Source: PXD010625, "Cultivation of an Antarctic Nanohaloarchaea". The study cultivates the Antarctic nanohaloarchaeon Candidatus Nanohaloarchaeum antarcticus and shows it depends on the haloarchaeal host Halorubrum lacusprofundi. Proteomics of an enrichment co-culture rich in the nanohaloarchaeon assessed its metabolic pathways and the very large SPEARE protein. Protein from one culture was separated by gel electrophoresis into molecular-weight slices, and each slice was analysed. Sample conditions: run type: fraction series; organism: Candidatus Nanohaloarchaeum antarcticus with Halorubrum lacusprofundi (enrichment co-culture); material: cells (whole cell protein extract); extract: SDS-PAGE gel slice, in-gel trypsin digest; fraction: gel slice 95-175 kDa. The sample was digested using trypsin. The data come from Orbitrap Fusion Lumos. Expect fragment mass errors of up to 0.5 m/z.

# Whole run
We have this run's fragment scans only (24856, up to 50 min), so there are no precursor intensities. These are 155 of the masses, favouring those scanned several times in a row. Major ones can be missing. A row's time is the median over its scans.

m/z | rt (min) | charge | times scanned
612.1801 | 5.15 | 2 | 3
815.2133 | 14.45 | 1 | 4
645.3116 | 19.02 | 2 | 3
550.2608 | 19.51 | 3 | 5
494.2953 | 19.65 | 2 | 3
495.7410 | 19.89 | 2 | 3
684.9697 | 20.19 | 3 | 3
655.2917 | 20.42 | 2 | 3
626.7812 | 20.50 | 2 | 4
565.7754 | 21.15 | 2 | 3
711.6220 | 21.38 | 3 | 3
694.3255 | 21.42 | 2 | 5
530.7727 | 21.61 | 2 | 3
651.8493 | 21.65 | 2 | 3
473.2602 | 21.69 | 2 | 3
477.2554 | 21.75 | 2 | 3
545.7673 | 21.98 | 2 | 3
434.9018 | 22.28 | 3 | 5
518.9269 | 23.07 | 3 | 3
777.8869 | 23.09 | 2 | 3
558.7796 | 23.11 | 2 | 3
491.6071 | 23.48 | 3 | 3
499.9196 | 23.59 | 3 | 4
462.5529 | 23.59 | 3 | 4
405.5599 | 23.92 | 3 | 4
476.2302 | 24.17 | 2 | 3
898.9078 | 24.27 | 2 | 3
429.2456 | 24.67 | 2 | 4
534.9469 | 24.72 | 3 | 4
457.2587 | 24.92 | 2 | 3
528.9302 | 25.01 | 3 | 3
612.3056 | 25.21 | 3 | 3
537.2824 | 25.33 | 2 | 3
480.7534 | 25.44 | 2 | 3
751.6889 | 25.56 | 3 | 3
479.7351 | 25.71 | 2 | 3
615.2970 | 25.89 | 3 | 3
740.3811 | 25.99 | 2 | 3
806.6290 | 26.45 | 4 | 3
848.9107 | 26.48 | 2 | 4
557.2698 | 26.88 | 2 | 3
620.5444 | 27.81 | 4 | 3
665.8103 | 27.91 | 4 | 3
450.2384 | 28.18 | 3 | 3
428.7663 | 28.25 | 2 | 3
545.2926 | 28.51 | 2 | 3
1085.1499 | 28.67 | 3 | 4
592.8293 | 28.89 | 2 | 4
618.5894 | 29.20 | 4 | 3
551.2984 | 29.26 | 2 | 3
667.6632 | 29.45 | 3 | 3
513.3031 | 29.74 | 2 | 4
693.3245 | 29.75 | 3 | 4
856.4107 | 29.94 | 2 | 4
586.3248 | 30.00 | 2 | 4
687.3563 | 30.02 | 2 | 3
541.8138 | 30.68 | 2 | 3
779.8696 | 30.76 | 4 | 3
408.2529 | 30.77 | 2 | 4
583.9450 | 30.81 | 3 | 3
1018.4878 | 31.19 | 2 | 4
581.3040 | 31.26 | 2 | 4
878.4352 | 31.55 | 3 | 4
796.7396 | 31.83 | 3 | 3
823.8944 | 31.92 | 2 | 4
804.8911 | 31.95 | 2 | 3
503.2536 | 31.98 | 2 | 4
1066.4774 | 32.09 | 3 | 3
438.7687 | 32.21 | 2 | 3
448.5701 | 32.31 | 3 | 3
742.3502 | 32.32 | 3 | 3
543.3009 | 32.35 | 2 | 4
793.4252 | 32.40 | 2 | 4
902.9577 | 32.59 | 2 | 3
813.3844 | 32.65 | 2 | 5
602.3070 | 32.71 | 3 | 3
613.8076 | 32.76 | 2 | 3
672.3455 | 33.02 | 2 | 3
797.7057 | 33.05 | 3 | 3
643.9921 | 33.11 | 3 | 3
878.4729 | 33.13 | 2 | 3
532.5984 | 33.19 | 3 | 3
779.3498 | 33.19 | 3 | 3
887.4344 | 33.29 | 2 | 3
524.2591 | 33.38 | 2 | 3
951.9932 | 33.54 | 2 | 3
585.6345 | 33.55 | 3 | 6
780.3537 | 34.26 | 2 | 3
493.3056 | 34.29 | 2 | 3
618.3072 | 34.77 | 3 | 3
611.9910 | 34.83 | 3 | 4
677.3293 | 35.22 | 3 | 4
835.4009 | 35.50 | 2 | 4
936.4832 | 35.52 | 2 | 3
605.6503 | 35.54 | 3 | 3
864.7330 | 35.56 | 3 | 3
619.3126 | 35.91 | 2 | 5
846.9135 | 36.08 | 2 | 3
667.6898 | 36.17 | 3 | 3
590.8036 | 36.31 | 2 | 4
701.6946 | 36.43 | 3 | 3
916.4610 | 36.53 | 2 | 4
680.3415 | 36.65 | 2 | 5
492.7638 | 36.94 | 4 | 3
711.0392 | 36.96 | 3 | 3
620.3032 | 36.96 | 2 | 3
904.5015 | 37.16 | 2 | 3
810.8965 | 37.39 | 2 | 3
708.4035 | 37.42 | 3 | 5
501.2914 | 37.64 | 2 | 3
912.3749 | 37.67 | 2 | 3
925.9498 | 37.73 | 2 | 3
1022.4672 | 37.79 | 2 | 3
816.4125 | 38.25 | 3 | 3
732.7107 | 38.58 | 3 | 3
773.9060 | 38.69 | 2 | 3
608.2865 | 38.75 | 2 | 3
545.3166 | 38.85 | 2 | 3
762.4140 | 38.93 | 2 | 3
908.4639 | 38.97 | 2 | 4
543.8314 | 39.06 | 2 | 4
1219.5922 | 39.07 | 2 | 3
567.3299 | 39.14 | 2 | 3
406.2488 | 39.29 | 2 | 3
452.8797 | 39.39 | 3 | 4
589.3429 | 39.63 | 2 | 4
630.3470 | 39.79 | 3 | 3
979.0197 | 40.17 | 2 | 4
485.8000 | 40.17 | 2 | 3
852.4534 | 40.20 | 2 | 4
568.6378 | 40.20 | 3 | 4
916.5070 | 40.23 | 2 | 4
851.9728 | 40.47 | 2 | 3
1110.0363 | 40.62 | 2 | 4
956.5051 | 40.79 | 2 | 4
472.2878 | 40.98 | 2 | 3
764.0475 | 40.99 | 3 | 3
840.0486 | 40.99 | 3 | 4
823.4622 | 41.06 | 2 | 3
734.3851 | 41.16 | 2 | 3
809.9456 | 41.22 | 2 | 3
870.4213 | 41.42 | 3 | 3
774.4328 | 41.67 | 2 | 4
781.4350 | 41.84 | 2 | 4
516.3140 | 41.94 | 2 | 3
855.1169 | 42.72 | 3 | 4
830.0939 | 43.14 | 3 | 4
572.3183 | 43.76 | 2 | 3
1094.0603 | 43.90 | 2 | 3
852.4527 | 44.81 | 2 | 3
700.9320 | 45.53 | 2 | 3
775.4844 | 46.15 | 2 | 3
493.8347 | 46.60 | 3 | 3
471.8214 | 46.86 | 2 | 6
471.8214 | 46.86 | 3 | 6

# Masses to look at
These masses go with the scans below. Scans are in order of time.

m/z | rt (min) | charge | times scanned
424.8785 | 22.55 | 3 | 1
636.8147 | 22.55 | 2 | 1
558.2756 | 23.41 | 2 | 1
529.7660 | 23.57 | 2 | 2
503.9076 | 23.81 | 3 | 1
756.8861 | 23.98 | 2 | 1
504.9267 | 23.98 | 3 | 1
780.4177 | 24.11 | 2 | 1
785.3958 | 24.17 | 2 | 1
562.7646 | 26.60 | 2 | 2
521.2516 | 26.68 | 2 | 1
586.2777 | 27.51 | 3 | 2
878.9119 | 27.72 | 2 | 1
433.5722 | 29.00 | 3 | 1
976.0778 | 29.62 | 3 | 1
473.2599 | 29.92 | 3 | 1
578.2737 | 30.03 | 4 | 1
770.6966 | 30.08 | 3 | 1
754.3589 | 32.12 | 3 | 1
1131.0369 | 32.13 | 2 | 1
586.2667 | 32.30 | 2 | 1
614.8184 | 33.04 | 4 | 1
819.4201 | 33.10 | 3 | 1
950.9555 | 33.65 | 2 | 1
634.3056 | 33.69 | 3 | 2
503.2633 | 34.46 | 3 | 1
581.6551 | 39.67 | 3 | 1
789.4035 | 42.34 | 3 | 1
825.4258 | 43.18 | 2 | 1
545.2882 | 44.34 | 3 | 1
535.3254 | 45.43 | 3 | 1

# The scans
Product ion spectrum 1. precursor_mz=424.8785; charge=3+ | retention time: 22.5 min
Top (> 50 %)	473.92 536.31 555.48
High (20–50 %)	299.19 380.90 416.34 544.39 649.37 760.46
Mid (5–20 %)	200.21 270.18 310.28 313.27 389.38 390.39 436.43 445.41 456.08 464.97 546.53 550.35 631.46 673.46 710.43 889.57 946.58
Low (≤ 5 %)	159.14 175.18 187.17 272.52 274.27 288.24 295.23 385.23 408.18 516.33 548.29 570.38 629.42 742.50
Ion assignments:
y1	175.18
y2	288.24
y3	416.34
y4	544.39
y5	673.46
y6	760.46
y6++	380.90
y7	889.57
y7++	445.41
y8	946.58
y8++	473.92
y9++	555.48
y2-H2O	270.18
y6-H2O	742.50
y7-H2O++	436.43
y8-H2O++	464.97
y9-H2O++	546.53
a2	299.19
First choice: YYGESEKQLR, probability 99%

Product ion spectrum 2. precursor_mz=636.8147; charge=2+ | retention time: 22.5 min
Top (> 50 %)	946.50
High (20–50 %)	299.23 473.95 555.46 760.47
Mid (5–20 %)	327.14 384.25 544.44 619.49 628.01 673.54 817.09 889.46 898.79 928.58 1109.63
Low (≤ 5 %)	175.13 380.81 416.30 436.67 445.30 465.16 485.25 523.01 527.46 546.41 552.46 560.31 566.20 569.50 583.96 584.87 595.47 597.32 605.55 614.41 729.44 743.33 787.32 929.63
The same neutral mass as scan 1, at another charge and at about the same time. The peaks in common include that scan's y5, y6, y6++, y7, y7++, y8, y8++ and y9++.
Ion assignments:
y1	175.13
y3	416.30
y4	544.44
y5	673.54
y6	760.47
y6++	380.81
y7	889.46
y7++	445.30
y8	946.50
y8++	473.95
y9	1109.63
y9++	555.46
b2	327.14
b3	384.25
b6	729.44
y4-NH3	527.46
y8-H2O	928.58
a2	299.23
a4	485.25
parent-H2O++	628.01
y8-H2O M+1	929.63
First choice: YYGESEKQLR, probability 99%

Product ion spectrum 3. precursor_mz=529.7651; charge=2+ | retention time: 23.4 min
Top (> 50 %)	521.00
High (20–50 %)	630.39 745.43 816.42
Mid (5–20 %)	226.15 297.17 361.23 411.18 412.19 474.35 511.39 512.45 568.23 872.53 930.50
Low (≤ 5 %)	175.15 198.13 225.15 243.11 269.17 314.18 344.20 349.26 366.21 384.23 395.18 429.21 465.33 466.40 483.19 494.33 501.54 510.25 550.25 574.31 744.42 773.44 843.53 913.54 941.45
Ion assignments:
y1	175.15
y3	361.23
y4	474.35
y6	630.39
y7	745.43
y8	816.42
y9	930.50
b2	243.11
b3	314.18
b4	429.21
y3-NH3	344.20
y9-NH3	913.54
b2-H2O	225.15
b2-NH3	226.15
b3-NH3	297.17
b4-H2O	411.18
b4-NH3	412.19
b5-H2O	510.25
b5-NH3	511.39
b6-NH3	568.23
parent-H2O++	521.00
First choice: QNADVGIGER, probability 99%

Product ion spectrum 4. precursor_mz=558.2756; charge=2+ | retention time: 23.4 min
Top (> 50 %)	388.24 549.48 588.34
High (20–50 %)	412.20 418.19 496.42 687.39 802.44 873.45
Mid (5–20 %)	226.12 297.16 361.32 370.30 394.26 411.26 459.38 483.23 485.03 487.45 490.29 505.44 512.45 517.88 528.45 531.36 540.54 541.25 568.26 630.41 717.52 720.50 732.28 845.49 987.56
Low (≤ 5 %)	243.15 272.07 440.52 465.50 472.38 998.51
Compared with scan 3, this peptide measures about 57.02 Da heavier. The peaks in common include scan 3's b2. Moved by the same mass: scan 3's y3 to 418.19, y4 to 531.36, y6 to 687.39, y7 to 802.44, y8 to 873.45.
Ion assignments:
y2	361.32
y3	418.19
y4	531.36
y5	588.34
y6	687.39
y7	802.44
y8	873.45
y9	987.56
b2	243.15
b2-NH3	226.12
b3-NH3	297.16
b4-H2O	411.26
b4-NH3	412.20
b6-NH3	568.26
parent-H2O++	549.48
First choice: QNADVGIGE[Carbamidomethyl]R, probability 75%; else another sequence or form, probability 25%

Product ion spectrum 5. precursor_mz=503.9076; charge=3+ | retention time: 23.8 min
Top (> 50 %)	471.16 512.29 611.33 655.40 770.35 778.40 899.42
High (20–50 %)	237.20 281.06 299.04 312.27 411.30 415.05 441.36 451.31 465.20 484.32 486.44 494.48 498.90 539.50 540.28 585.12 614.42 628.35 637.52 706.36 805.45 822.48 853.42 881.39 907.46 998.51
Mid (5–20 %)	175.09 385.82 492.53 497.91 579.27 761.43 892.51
Ion assignments:
y1	175.09
y2	312.27
y3	411.30
y4	540.28
y5	655.40
y6	770.35
y6++	385.82
y7	899.42
y8	998.51
y11++	637.52
y12+++	471.16
b2	237.20
b5	512.29
b6	611.33
y7-H2O	881.39
y7-H2O++	441.36
y11-H2O++	628.35
parent-H2O+++	497.91
First choice: VHGAFVEDDEVHR, probability 99%

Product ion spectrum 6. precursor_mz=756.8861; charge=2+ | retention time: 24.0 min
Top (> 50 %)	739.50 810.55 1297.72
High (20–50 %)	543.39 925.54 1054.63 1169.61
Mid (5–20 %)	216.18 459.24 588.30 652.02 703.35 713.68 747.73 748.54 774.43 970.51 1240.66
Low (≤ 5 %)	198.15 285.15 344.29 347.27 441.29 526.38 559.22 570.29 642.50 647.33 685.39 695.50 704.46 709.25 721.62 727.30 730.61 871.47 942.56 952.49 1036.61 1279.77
Ion assignments:
y3	347.27
y5	543.39
y6	642.50
y7	739.50
y8	810.55
y9	925.54
y10	1054.63
y11	1169.61
y12	1240.66
y13	1297.72
y14++	713.68
b2	216.18
b4	344.29
b5	459.24
b6	588.30
b7	703.35
b8	774.43
b9	871.47
b10	970.51
y5-NH3	526.38
y7-H2O	721.62
y10-H2O	1036.61
y13-H2O	1279.77
b2-H2O	198.15
b5-H2O	441.29
b6-H2O	570.29
b7-H2O	685.39
b10-H2O	952.49
a10	942.56
b7 M+1	704.46
First choice: SKGADEDAPVPVTAR, probability 99%

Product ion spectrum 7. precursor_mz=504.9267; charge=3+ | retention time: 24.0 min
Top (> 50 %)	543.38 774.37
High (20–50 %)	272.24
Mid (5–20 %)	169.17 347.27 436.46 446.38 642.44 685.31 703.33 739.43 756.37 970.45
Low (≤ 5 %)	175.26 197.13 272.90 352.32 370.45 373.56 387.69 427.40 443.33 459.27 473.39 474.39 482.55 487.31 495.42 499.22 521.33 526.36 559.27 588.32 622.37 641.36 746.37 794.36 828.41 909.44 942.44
The same neutral mass as scan 6, in a different charge state and at about the same time. The peaks in common include that scan's b6, b7, b8, b10, y3, y5, y6 and y7.
Ion assignments:
y1	175.26
y3	347.27
y4	446.38
y5	543.38
y5++	272.24
y6	642.44
y7	739.43
y7++	370.45
b5	459.27
b6	588.32
b7	703.33
b7++	352.32
b8	774.37
b8++	387.69
b9++	436.46
b10	970.45
y5-NH3	526.36
b7-H2O	685.31
b8-H2O	756.37
First choice: SKGADEDAPVPVTAR, probability 99%

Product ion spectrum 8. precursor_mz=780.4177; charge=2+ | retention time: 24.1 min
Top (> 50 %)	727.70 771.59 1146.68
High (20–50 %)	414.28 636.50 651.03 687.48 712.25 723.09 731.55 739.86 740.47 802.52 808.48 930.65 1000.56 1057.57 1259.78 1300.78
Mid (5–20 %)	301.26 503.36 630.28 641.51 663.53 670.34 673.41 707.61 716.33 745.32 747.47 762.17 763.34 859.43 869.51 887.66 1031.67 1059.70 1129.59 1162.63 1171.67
Ion assignments: none
First choice: unknown

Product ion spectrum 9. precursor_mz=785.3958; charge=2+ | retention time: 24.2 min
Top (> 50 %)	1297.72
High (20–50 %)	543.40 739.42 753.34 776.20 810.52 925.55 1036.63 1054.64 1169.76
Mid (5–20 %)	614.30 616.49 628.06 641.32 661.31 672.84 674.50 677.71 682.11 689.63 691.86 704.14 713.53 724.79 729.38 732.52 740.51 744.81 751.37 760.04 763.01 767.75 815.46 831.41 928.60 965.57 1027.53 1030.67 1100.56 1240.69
Against scan 7, this peptide measures about 57.02 Da heavier. Shared peaks include scan 7's y5 and y7. Shifted by that mass: scan 7's b8 to 831.41, b10 to 1027.53.
Ion assignments:
y5	543.40
y7	739.42
y8	810.52
y9	925.55
y10	1054.64
y11	1169.76
y12	1240.69
y13	1297.72
y14++	713.53
b8	831.41
b9	928.60
b10	1027.53
y10-H2O	1036.63
y7 M+1	740.51
First choice: [Carbamidomethyl]-SKGADEDAPVPVTAR, probability 80%; else SK[Carbamidomethyl]GADEDAPVPVTAR, probability 5%; else another sequence or form, probability 15%
These differ only in where the modification sits.

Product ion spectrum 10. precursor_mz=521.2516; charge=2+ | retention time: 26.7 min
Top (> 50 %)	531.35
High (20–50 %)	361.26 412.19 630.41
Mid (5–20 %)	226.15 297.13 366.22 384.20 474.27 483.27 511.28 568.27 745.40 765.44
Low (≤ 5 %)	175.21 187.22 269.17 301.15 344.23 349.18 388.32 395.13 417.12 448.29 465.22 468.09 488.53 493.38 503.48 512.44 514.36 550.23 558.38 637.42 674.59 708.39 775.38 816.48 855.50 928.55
Relative to scan 3, this peptide measures about 17.03 Da lighter. Recurring here: scan 3's y1, y3, y4, y6, y7 and y8. Moved by the same mass: that scan's b2 to 226.15, b3 to 297.13, b4 to 412.19.
Ion assignments:
y1	175.21
y3	361.26
y4	474.27
y5	531.35
y6	630.41
y7	745.40
y8	816.48
b2	226.15
b3	297.13
b4	412.19
b5	511.28
b6	568.27
y3-NH3	344.23
y5-NH3	514.36
b4-NH3	395.13
b6-H2O	550.23
a3	269.17
a4	384.20
a5	483.27
First choice: [Gln->pyro-Glu]-QNADVGIGER, probability 99%

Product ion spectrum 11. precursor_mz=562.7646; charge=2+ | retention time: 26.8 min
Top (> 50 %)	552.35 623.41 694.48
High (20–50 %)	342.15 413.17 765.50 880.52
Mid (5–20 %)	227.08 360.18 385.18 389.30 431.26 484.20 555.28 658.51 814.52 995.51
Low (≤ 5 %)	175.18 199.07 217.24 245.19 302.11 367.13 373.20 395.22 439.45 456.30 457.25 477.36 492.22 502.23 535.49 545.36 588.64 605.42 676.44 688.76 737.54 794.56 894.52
Ion assignments:
y1	175.18
y3	389.30
y4	552.35
y5	623.41
y6	694.48
y7	765.50
y8	880.52
y9	995.51
b2	245.19
b3	360.18
b4	431.26
b5	502.23
y5-H2O	605.42
y6-H2O	676.44
b2-H2O	227.08
b3-H2O	342.15
b4-H2O	413.17
b5-H2O	484.20
b6-H2O	555.28
a2	217.24
a6	545.36
First choice: EDDAAAYTLR, probability 99%

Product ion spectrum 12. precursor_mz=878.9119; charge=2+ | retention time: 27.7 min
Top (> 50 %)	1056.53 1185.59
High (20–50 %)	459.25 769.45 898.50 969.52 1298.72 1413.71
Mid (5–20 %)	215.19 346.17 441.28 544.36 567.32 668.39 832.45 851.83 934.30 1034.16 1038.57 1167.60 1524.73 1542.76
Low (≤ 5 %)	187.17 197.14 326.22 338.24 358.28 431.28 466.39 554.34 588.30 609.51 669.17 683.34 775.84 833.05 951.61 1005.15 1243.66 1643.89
Ion assignments:
y2	338.24
y3	466.39
y4	567.32
y5	668.39
y6	769.45
y7	898.50
y8	969.52
y9	1056.53
y10	1185.59
y11	1298.72
y12	1413.71
y13	1542.76
y14	1643.89
b2	215.19
b4	459.25
y8-H2O	951.61
y9-H2O	1038.57
y10-H2O	1167.60
y13-H2O	1524.73
b2-H2O	197.14
b3-H2O	326.22
b4-H2O	441.28
b5-H2O	554.34
b6-H2O	683.34
a2	187.17
a4	431.28
a5	544.36
First choice: LTEDIESAETTTQYR, probability 99%

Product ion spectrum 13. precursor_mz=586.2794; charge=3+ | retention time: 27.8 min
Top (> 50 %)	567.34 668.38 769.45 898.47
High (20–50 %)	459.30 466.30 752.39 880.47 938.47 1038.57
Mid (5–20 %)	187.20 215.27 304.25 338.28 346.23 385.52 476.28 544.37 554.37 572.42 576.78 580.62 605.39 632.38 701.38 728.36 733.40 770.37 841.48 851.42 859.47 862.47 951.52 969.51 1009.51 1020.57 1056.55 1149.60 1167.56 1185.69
The same neutral mass as scan 12, in a different charge state and at about the same time. Recurring here: that scan's y3, y4, y5, y6, y7, y8, y9 and y10.
Ion assignments:
y2	338.28
y3	466.30
y4	567.34
y5	668.38
y6	769.45
y7	898.47
y8	969.51
y9	1056.55
y10	1185.69
b2	215.27
b4	459.30
b5	572.42
b6	701.38
b8	859.47
y6-NH3	752.39
y7-H2O	880.47
y8-H2O	951.52
y8-H2O++	476.28
y9-H2O	1038.57
y10-H2O	1167.56
b5-H2O	554.37
b8-H2O	841.48
a2	187.20
a5	544.37
parent-H2O+++	580.62
y6 M+1	770.37
First choice: LTEDIESAETTTQYR, probability 99%

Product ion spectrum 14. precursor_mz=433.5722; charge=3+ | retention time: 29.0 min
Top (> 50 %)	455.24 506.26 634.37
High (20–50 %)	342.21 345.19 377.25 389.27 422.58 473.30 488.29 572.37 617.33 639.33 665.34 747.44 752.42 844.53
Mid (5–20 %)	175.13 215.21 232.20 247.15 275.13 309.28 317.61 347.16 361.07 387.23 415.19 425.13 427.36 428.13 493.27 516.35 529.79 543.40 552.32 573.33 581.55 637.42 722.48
Ion assignments:
y1	175.13
y3	377.25
y4	506.26
y5	634.37
y5++	317.61
y6	747.44
y7	844.53
y10++	581.55
b3	342.21
b4	455.24
b5	552.32
b6	665.34
y4-H2O	488.29
y5-NH3	617.33
y10-H2O++	572.37
First choice: HGFLPLKEMAR, probability 99%

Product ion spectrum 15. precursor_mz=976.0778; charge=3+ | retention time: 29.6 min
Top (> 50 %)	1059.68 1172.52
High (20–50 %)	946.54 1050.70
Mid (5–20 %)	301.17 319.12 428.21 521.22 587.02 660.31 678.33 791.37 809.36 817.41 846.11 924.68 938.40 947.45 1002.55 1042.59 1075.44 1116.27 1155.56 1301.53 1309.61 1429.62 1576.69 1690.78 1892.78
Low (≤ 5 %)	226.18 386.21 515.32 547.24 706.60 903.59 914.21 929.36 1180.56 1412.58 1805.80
Ion assignments:
y4	521.22
y6	809.36
y7	938.40
y8	1075.44
y9	1172.52
y9++	587.02
y10	1301.53
y11	1429.62
y12	1576.69
y13++	817.41
y14	1690.78
y14++	846.11
y15	1805.80
y15++	903.59
y16	1892.78
y19++	1116.27
b3	319.12
y9-NH3	1155.56
y11-NH3	1412.58
b3-H2O	301.17
b5-H2O	515.32
b6-H2O	678.33
b19-H2O++ or y18-H2O++	1050.70
b19++ or y18++	1059.68
First choice: C[Carbamidomethyl]GTITYIPQSDGGFQEPHEC[Carbamidomethyl]QGC[Carbamidomethyl]ER, probability 99%

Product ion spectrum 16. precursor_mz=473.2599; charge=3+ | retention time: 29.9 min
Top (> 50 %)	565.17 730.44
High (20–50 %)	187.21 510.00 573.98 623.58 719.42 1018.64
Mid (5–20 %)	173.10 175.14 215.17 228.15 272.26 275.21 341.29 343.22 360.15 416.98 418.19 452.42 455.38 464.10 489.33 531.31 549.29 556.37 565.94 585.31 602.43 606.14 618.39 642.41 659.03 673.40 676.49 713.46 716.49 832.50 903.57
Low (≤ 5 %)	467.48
Ion assignments:
y1	175.14
y4	531.31
y5	618.39
y6	719.42
y6++	360.15
y7	832.50
y7++	416.98
y8	903.57
y8++	452.42
y9	1018.64
y9++	510.00
y10++	573.98
y11++	623.58
y12++	659.03
b2	173.10
b3	272.26
b11++	565.17
b7-H2O++	341.29
parent-H2O+++	467.48
First choice: TAVQDALTSIKDR, probability 99%

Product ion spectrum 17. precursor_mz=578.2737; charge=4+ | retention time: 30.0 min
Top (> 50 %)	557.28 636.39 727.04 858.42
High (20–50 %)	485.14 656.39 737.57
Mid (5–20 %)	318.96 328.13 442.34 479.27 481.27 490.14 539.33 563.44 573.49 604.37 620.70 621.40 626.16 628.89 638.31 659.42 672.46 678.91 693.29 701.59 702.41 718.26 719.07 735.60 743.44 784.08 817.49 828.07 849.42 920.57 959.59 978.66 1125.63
Ion assignments:
y5	539.33
y6	636.39
y6++	318.96
y7	735.60
y8	849.42
y9	978.66
y10	1125.63
y10++	563.44
y11++	620.70
y13++	727.04
y13+++	485.14
y15++	828.07
b4	442.34
b5	557.28
b6	656.39
b7	743.44
b8	858.42
b6-H2O	638.31
First choice: DRGIDVSDPDDFENVPGHGIR, probability 99%

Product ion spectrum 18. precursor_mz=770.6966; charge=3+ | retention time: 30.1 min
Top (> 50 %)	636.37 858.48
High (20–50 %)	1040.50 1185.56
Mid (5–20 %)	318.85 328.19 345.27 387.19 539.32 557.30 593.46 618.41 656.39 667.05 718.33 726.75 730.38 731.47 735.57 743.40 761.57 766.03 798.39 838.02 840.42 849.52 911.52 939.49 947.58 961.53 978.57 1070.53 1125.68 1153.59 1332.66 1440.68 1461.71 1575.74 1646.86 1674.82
Same neutral mass as scan 17, at another charge and at about the same time. The peaks in common include that scan's b7, b8, y6, y6++, y7, y8, y9 and y10.
Ion assignments:
y3	345.27
y6	636.37
y6++	318.85
y7	735.57
y8	849.52
y9	978.57
y10	1125.68
b5	557.30
b6	656.39
b7	743.40
b8	858.48
b10	1070.53
b11	1185.56
b11++	593.46
b12	1332.66
b12++	667.05
b13	1461.71
b13++	731.47
b14	1575.74
b15	1674.82
b15++	838.02
y3-NH3	328.19
y6-H2O	618.41
y9-NH3	961.53
b8-H2O	840.42
First choice: DRGIDVSDPDDFENVPGHGIR, probability 99%

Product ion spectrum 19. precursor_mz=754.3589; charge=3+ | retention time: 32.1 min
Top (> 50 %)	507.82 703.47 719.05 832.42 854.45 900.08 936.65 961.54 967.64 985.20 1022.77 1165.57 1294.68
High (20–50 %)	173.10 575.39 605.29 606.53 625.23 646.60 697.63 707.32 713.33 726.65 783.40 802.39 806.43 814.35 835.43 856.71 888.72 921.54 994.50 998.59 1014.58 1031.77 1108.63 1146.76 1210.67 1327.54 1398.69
Ion assignments:
y5	575.39
y6	703.47
y8	961.54
y9	1108.63
y10	1165.57
y11	1294.68
b7	783.40
b8	854.45
b9	967.64
y7 or y15++	832.42
First choice: IVEQQQGAIEGFEEQAEAER, probability 99%

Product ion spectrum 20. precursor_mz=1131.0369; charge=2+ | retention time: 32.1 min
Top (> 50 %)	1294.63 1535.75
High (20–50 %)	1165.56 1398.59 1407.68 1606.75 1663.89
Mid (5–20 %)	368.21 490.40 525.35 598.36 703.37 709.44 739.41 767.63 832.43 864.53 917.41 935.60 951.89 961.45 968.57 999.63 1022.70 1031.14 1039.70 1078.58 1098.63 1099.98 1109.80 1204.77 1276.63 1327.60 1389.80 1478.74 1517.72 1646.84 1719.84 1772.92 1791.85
Same neutral mass as scan 19, at another charge and at about the same time. Recurring here: scan 19's y6, y8, y10 and y11.
Ion assignments:
y6	703.37
y7	832.43
y8	961.45
y10	1165.56
y11	1294.63
y12	1407.68
y13	1478.74
y14	1535.75
y15	1663.89
y16	1791.85
b5	598.36
y11-H2O	1276.63
y14-H2O	1517.72
y15-NH3	1646.84
b6-NH3	709.44
b10-H2O	1078.58
First choice: IVEQQQGAIEGFEEQAEAER, probability 99%

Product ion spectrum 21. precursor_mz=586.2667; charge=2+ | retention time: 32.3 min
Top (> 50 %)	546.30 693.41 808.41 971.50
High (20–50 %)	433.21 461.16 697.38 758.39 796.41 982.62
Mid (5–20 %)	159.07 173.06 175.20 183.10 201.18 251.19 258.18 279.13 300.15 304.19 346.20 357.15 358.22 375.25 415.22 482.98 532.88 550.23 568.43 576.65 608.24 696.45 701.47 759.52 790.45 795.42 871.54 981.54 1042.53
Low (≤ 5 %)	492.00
Ion assignments:
y1	175.20
y2	304.19
y3	433.21
y4	546.30
y5	693.41
y6	808.41
y7	971.50
y8	1042.53
b2	201.18
y3-H2O	415.22
y6-H2O	790.45
b2-H2O	183.10
b3-H2O	346.20
b4-H2O	461.16
b5-H2O	608.24
a2	173.06
First choice: EAYDFLEER, probability 99%

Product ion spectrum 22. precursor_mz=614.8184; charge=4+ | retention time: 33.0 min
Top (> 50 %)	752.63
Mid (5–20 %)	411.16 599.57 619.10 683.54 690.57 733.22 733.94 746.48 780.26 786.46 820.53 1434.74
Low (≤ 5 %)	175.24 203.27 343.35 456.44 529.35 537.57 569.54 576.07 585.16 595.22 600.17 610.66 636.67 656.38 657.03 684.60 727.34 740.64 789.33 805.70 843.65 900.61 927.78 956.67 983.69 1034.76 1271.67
Ion assignments:
y3	343.35
y4	456.44
y5	569.54
y6	683.54
y7	820.53
y8	983.69
y10++	585.16
y16++	927.78
y16+++	619.10
y18++	1034.76
y19+++	733.22
b2	203.27
b12-NH3	1271.67
y20-H2O+++ or y20-NH3+++	746.48
parent-H2O++++	610.66
y6 M+1	684.60
First choice: TTGETLEDRLTANAYHNILPAR, probability 99%

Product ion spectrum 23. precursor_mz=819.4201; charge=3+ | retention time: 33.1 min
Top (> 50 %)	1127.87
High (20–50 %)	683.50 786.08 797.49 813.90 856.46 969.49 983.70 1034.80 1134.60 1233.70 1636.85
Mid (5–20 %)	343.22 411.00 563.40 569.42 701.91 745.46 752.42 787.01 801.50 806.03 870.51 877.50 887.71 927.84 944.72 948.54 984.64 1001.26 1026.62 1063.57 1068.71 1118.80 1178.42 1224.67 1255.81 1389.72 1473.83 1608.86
The same neutral mass as scan 22, at another charge and at about the same time. Recurring here: that scan's y3, y5, y6, y8, y16++ and y18++.
Ion assignments:
y3	343.22
y5	569.42
y6	683.50
y7++	411.00
y8	983.70
y16++	927.84
y18++	1034.80
y20++	1127.87
y20+++	752.42
y21++	1178.42
y21+++	786.08
b13++	701.91
b14	1473.83
b15	1636.85
b16++	887.71
b17++	944.72
b18++	1001.26
y20-H2O++	1118.80
parent-H2O+++	813.90
y8 M+1	984.64
First choice: TTGETLEDRLTANAYHNILPAR, probability 99%

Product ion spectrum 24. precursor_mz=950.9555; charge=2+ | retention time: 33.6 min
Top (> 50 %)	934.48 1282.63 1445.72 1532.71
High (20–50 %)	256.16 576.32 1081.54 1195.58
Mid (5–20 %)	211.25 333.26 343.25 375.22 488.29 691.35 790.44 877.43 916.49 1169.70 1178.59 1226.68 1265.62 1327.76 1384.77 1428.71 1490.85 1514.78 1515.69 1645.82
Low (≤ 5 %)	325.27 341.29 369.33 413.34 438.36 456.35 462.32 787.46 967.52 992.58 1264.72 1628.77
Ion assignments:
y3	333.26
y4	462.32
y5	576.32
y6	691.35
y7	790.44
y8	877.43
y9	934.48
y10	1081.54
y11	1195.58
y12	1282.63
y13	1445.72
y14	1532.71
y15	1645.82
b3	256.16
b4	369.33
b5	456.35
b9	967.52
y9-H2O	916.49
y11-NH3	1178.59
y12-H2O	1264.72
y12-NH3	1265.62
y13-NH3	1428.71
y14-H2O	1514.78
y14-NH3	1515.69
y15-NH3	1628.77
b5-H2O	438.36
a4	341.29
First choice: AALLSYSNFGSVDNEGTR, probability 99%

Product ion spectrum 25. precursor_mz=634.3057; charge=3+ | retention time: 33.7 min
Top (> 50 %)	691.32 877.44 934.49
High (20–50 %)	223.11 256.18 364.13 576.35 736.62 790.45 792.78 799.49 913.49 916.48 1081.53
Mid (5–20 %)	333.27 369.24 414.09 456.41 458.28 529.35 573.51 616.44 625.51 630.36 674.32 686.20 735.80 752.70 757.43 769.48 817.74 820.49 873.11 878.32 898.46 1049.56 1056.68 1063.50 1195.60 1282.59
The same neutral mass as scan 24, at another charge and at about the same time. Shared peaks include that scan's y5, y6, y7, y8, y9, y10, y11 and y12.
Ion assignments:
y3	333.27
y5	576.35
y6	691.32
y7	790.45
y8	877.44
y9	934.49
y10	1081.53
y11	1195.60
y12	1282.59
b3	256.18
b4	369.24
b5	456.41
b8	820.49
y6-NH3	674.32
y10-H2O	1063.50
y8 M+1	878.32
First choice: AALLSYSNFGSVDNEGTR, probability 99%

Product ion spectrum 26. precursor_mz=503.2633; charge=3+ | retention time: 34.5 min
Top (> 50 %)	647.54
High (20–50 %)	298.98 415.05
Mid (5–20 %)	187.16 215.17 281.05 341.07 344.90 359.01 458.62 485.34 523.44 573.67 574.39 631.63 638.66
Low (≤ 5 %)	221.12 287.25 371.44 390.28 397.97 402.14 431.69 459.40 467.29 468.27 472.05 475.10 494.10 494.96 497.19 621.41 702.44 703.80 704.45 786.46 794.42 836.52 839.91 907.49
Ion assignments:
y8++	523.44
y9++	573.67
y10++	647.54
y11++	703.80
b2	215.17
b8++	468.27
a2	187.16
First choice: TLFTEIDDLRER, probability 99%

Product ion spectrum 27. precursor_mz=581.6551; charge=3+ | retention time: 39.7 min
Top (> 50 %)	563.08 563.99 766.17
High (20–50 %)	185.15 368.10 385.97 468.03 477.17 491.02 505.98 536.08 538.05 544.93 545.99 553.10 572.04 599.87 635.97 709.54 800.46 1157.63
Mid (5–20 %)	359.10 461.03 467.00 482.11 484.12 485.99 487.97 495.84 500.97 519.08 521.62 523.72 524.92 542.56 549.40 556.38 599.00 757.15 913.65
Ion assignments:
y8	800.46
y9	913.65
y10++	521.62
y11	1157.63
y12++	635.97
y13++	709.54
y14++	766.17
a2	185.15
First choice: VILFIDELHTMVGAGK, probability 90%

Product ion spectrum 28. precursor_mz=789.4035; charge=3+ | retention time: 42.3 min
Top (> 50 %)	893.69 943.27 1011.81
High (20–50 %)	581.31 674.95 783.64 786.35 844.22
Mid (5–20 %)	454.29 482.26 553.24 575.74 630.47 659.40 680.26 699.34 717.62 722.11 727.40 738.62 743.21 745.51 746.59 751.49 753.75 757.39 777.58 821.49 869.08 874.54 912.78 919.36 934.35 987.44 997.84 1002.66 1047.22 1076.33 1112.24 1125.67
Ion assignments:
y6	630.47
y7	745.51
y8	874.54
y9	987.44
y13++	722.11
y14++	786.35
y15++	844.22
y16++	893.69
y17++	943.27
y18++	1011.81
y18+++	674.95
y19++	1076.33
y20+++	751.49
b5	482.26
b6	581.31
b7	680.26
b16++	869.08
b17++	912.78
b19++	997.84
b20++	1047.22
y18-H2O++	1002.66
a5	454.29
parent-H2O+++	783.64
y7 M+1	746.59
First choice: GGTEHVVDEVERAIEDSLGVVR, probability 99%

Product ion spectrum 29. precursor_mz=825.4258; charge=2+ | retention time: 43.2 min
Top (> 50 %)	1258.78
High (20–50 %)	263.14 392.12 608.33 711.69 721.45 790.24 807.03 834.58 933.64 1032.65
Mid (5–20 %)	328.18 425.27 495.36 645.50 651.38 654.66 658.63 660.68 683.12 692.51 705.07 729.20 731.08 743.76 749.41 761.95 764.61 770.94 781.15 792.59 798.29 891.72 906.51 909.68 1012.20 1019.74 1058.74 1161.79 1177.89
Ion assignments:
y5	495.36
y6	608.33
y7	721.45
y8	834.58
y9	933.64
y10	1032.65
y11	1161.79
y12	1258.78
b2	263.14
b3	392.12
b7-H2O	798.29
First choice: M[Oxidation]DEPEVVILLFGSGK, probability 99%

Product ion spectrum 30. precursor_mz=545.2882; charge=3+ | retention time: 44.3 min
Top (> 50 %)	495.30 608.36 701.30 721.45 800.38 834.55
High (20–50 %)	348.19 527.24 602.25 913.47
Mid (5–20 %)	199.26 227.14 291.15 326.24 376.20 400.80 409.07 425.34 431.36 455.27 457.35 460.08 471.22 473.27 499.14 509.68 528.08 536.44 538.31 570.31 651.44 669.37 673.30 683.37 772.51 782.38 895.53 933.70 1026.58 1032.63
Against scan 29, the neutral mass is about 15.99 Da lighter. Shared peaks include that scan's y5, y6, y7, y8, y9 and y10. Moved by the same mass: scan 29's b3 to 376.20.
Ion assignments:
y3	291.15
y4	348.19
y5	495.30
y6	608.36
y7	721.45
y8	834.55
y9	933.70
y10	1032.63
b3	376.20
b4	473.27
b5	602.25
b6	701.30
b7	800.38
b7++	400.80
b8	913.47
b8++	457.35
b9	1026.58
b10++	570.31
b4-H2O	455.27
b6-H2O	683.37
b7-H2O	782.38
b8-H2O	895.53
a6	673.30
First choice: MDEPEVVILLFGSGK, probability 99%

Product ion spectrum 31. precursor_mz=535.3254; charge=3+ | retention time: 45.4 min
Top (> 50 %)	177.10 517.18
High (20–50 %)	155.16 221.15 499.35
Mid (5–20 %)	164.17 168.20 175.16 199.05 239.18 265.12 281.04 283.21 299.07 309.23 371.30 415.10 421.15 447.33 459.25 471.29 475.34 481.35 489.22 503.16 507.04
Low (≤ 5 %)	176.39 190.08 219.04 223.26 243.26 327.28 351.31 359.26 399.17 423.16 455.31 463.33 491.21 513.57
Ion assignments: none
First choice: unassigned

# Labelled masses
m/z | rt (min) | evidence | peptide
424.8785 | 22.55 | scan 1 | YYGESEKQLR
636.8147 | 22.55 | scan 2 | YYGESEKQLR
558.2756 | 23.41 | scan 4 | QNADVGIGE[Carbamidomethyl]R (uncertain)
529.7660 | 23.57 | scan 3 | QNADVGIGER
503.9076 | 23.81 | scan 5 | VHGAFVEDDEVHR
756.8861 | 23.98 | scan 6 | SKGADEDAPVPVTAR
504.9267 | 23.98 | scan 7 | SKGADEDAPVPVTAR
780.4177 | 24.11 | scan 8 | not assigned
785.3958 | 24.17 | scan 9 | [Carbamidomethyl]-SKGADEDAPVPVTAR (site uncertain)
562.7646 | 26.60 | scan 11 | EDDAAAYTLR
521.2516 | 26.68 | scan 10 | [Gln->pyro-Glu]-QNADVGIGER
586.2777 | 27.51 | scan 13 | LTEDIESAETTTQYR
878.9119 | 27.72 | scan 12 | LTEDIESAETTTQYR
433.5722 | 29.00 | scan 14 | HGFLPLKEMAR
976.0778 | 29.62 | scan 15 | C[Carbamidomethyl]GTITYIPQSDGGFQEPHEC[Carbamidomethyl]QGC[Carbamidomethyl]ER
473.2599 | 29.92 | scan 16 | TAVQDALTSIKDR
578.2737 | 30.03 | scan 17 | DRGIDVSDPDDFENVPGHGIR
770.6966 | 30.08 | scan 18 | DRGIDVSDPDDFENVPGHGIR
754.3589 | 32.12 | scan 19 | IVEQQQGAIEGFEEQAEAER
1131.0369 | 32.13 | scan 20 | IVEQQQGAIEGFEEQAEAER
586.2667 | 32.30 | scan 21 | EAYDFLEER
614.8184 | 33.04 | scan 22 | TTGETLEDRLTANAYHNILPAR
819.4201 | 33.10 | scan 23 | TTGETLEDRLTANAYHNILPAR
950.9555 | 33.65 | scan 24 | AALLSYSNFGSVDNEGTR
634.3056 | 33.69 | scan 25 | AALLSYSNFGSVDNEGTR
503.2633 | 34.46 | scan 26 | TLFTEIDDLRER
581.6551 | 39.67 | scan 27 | VILFIDELHTMVGAGK
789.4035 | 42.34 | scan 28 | GGTEHVVDEVERAIEDSLGVVR
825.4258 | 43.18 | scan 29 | M[Oxidation]DEPEVVILLFGSGK
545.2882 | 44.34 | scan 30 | MDEPEVVILLFGSGK
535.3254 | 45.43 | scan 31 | not assigned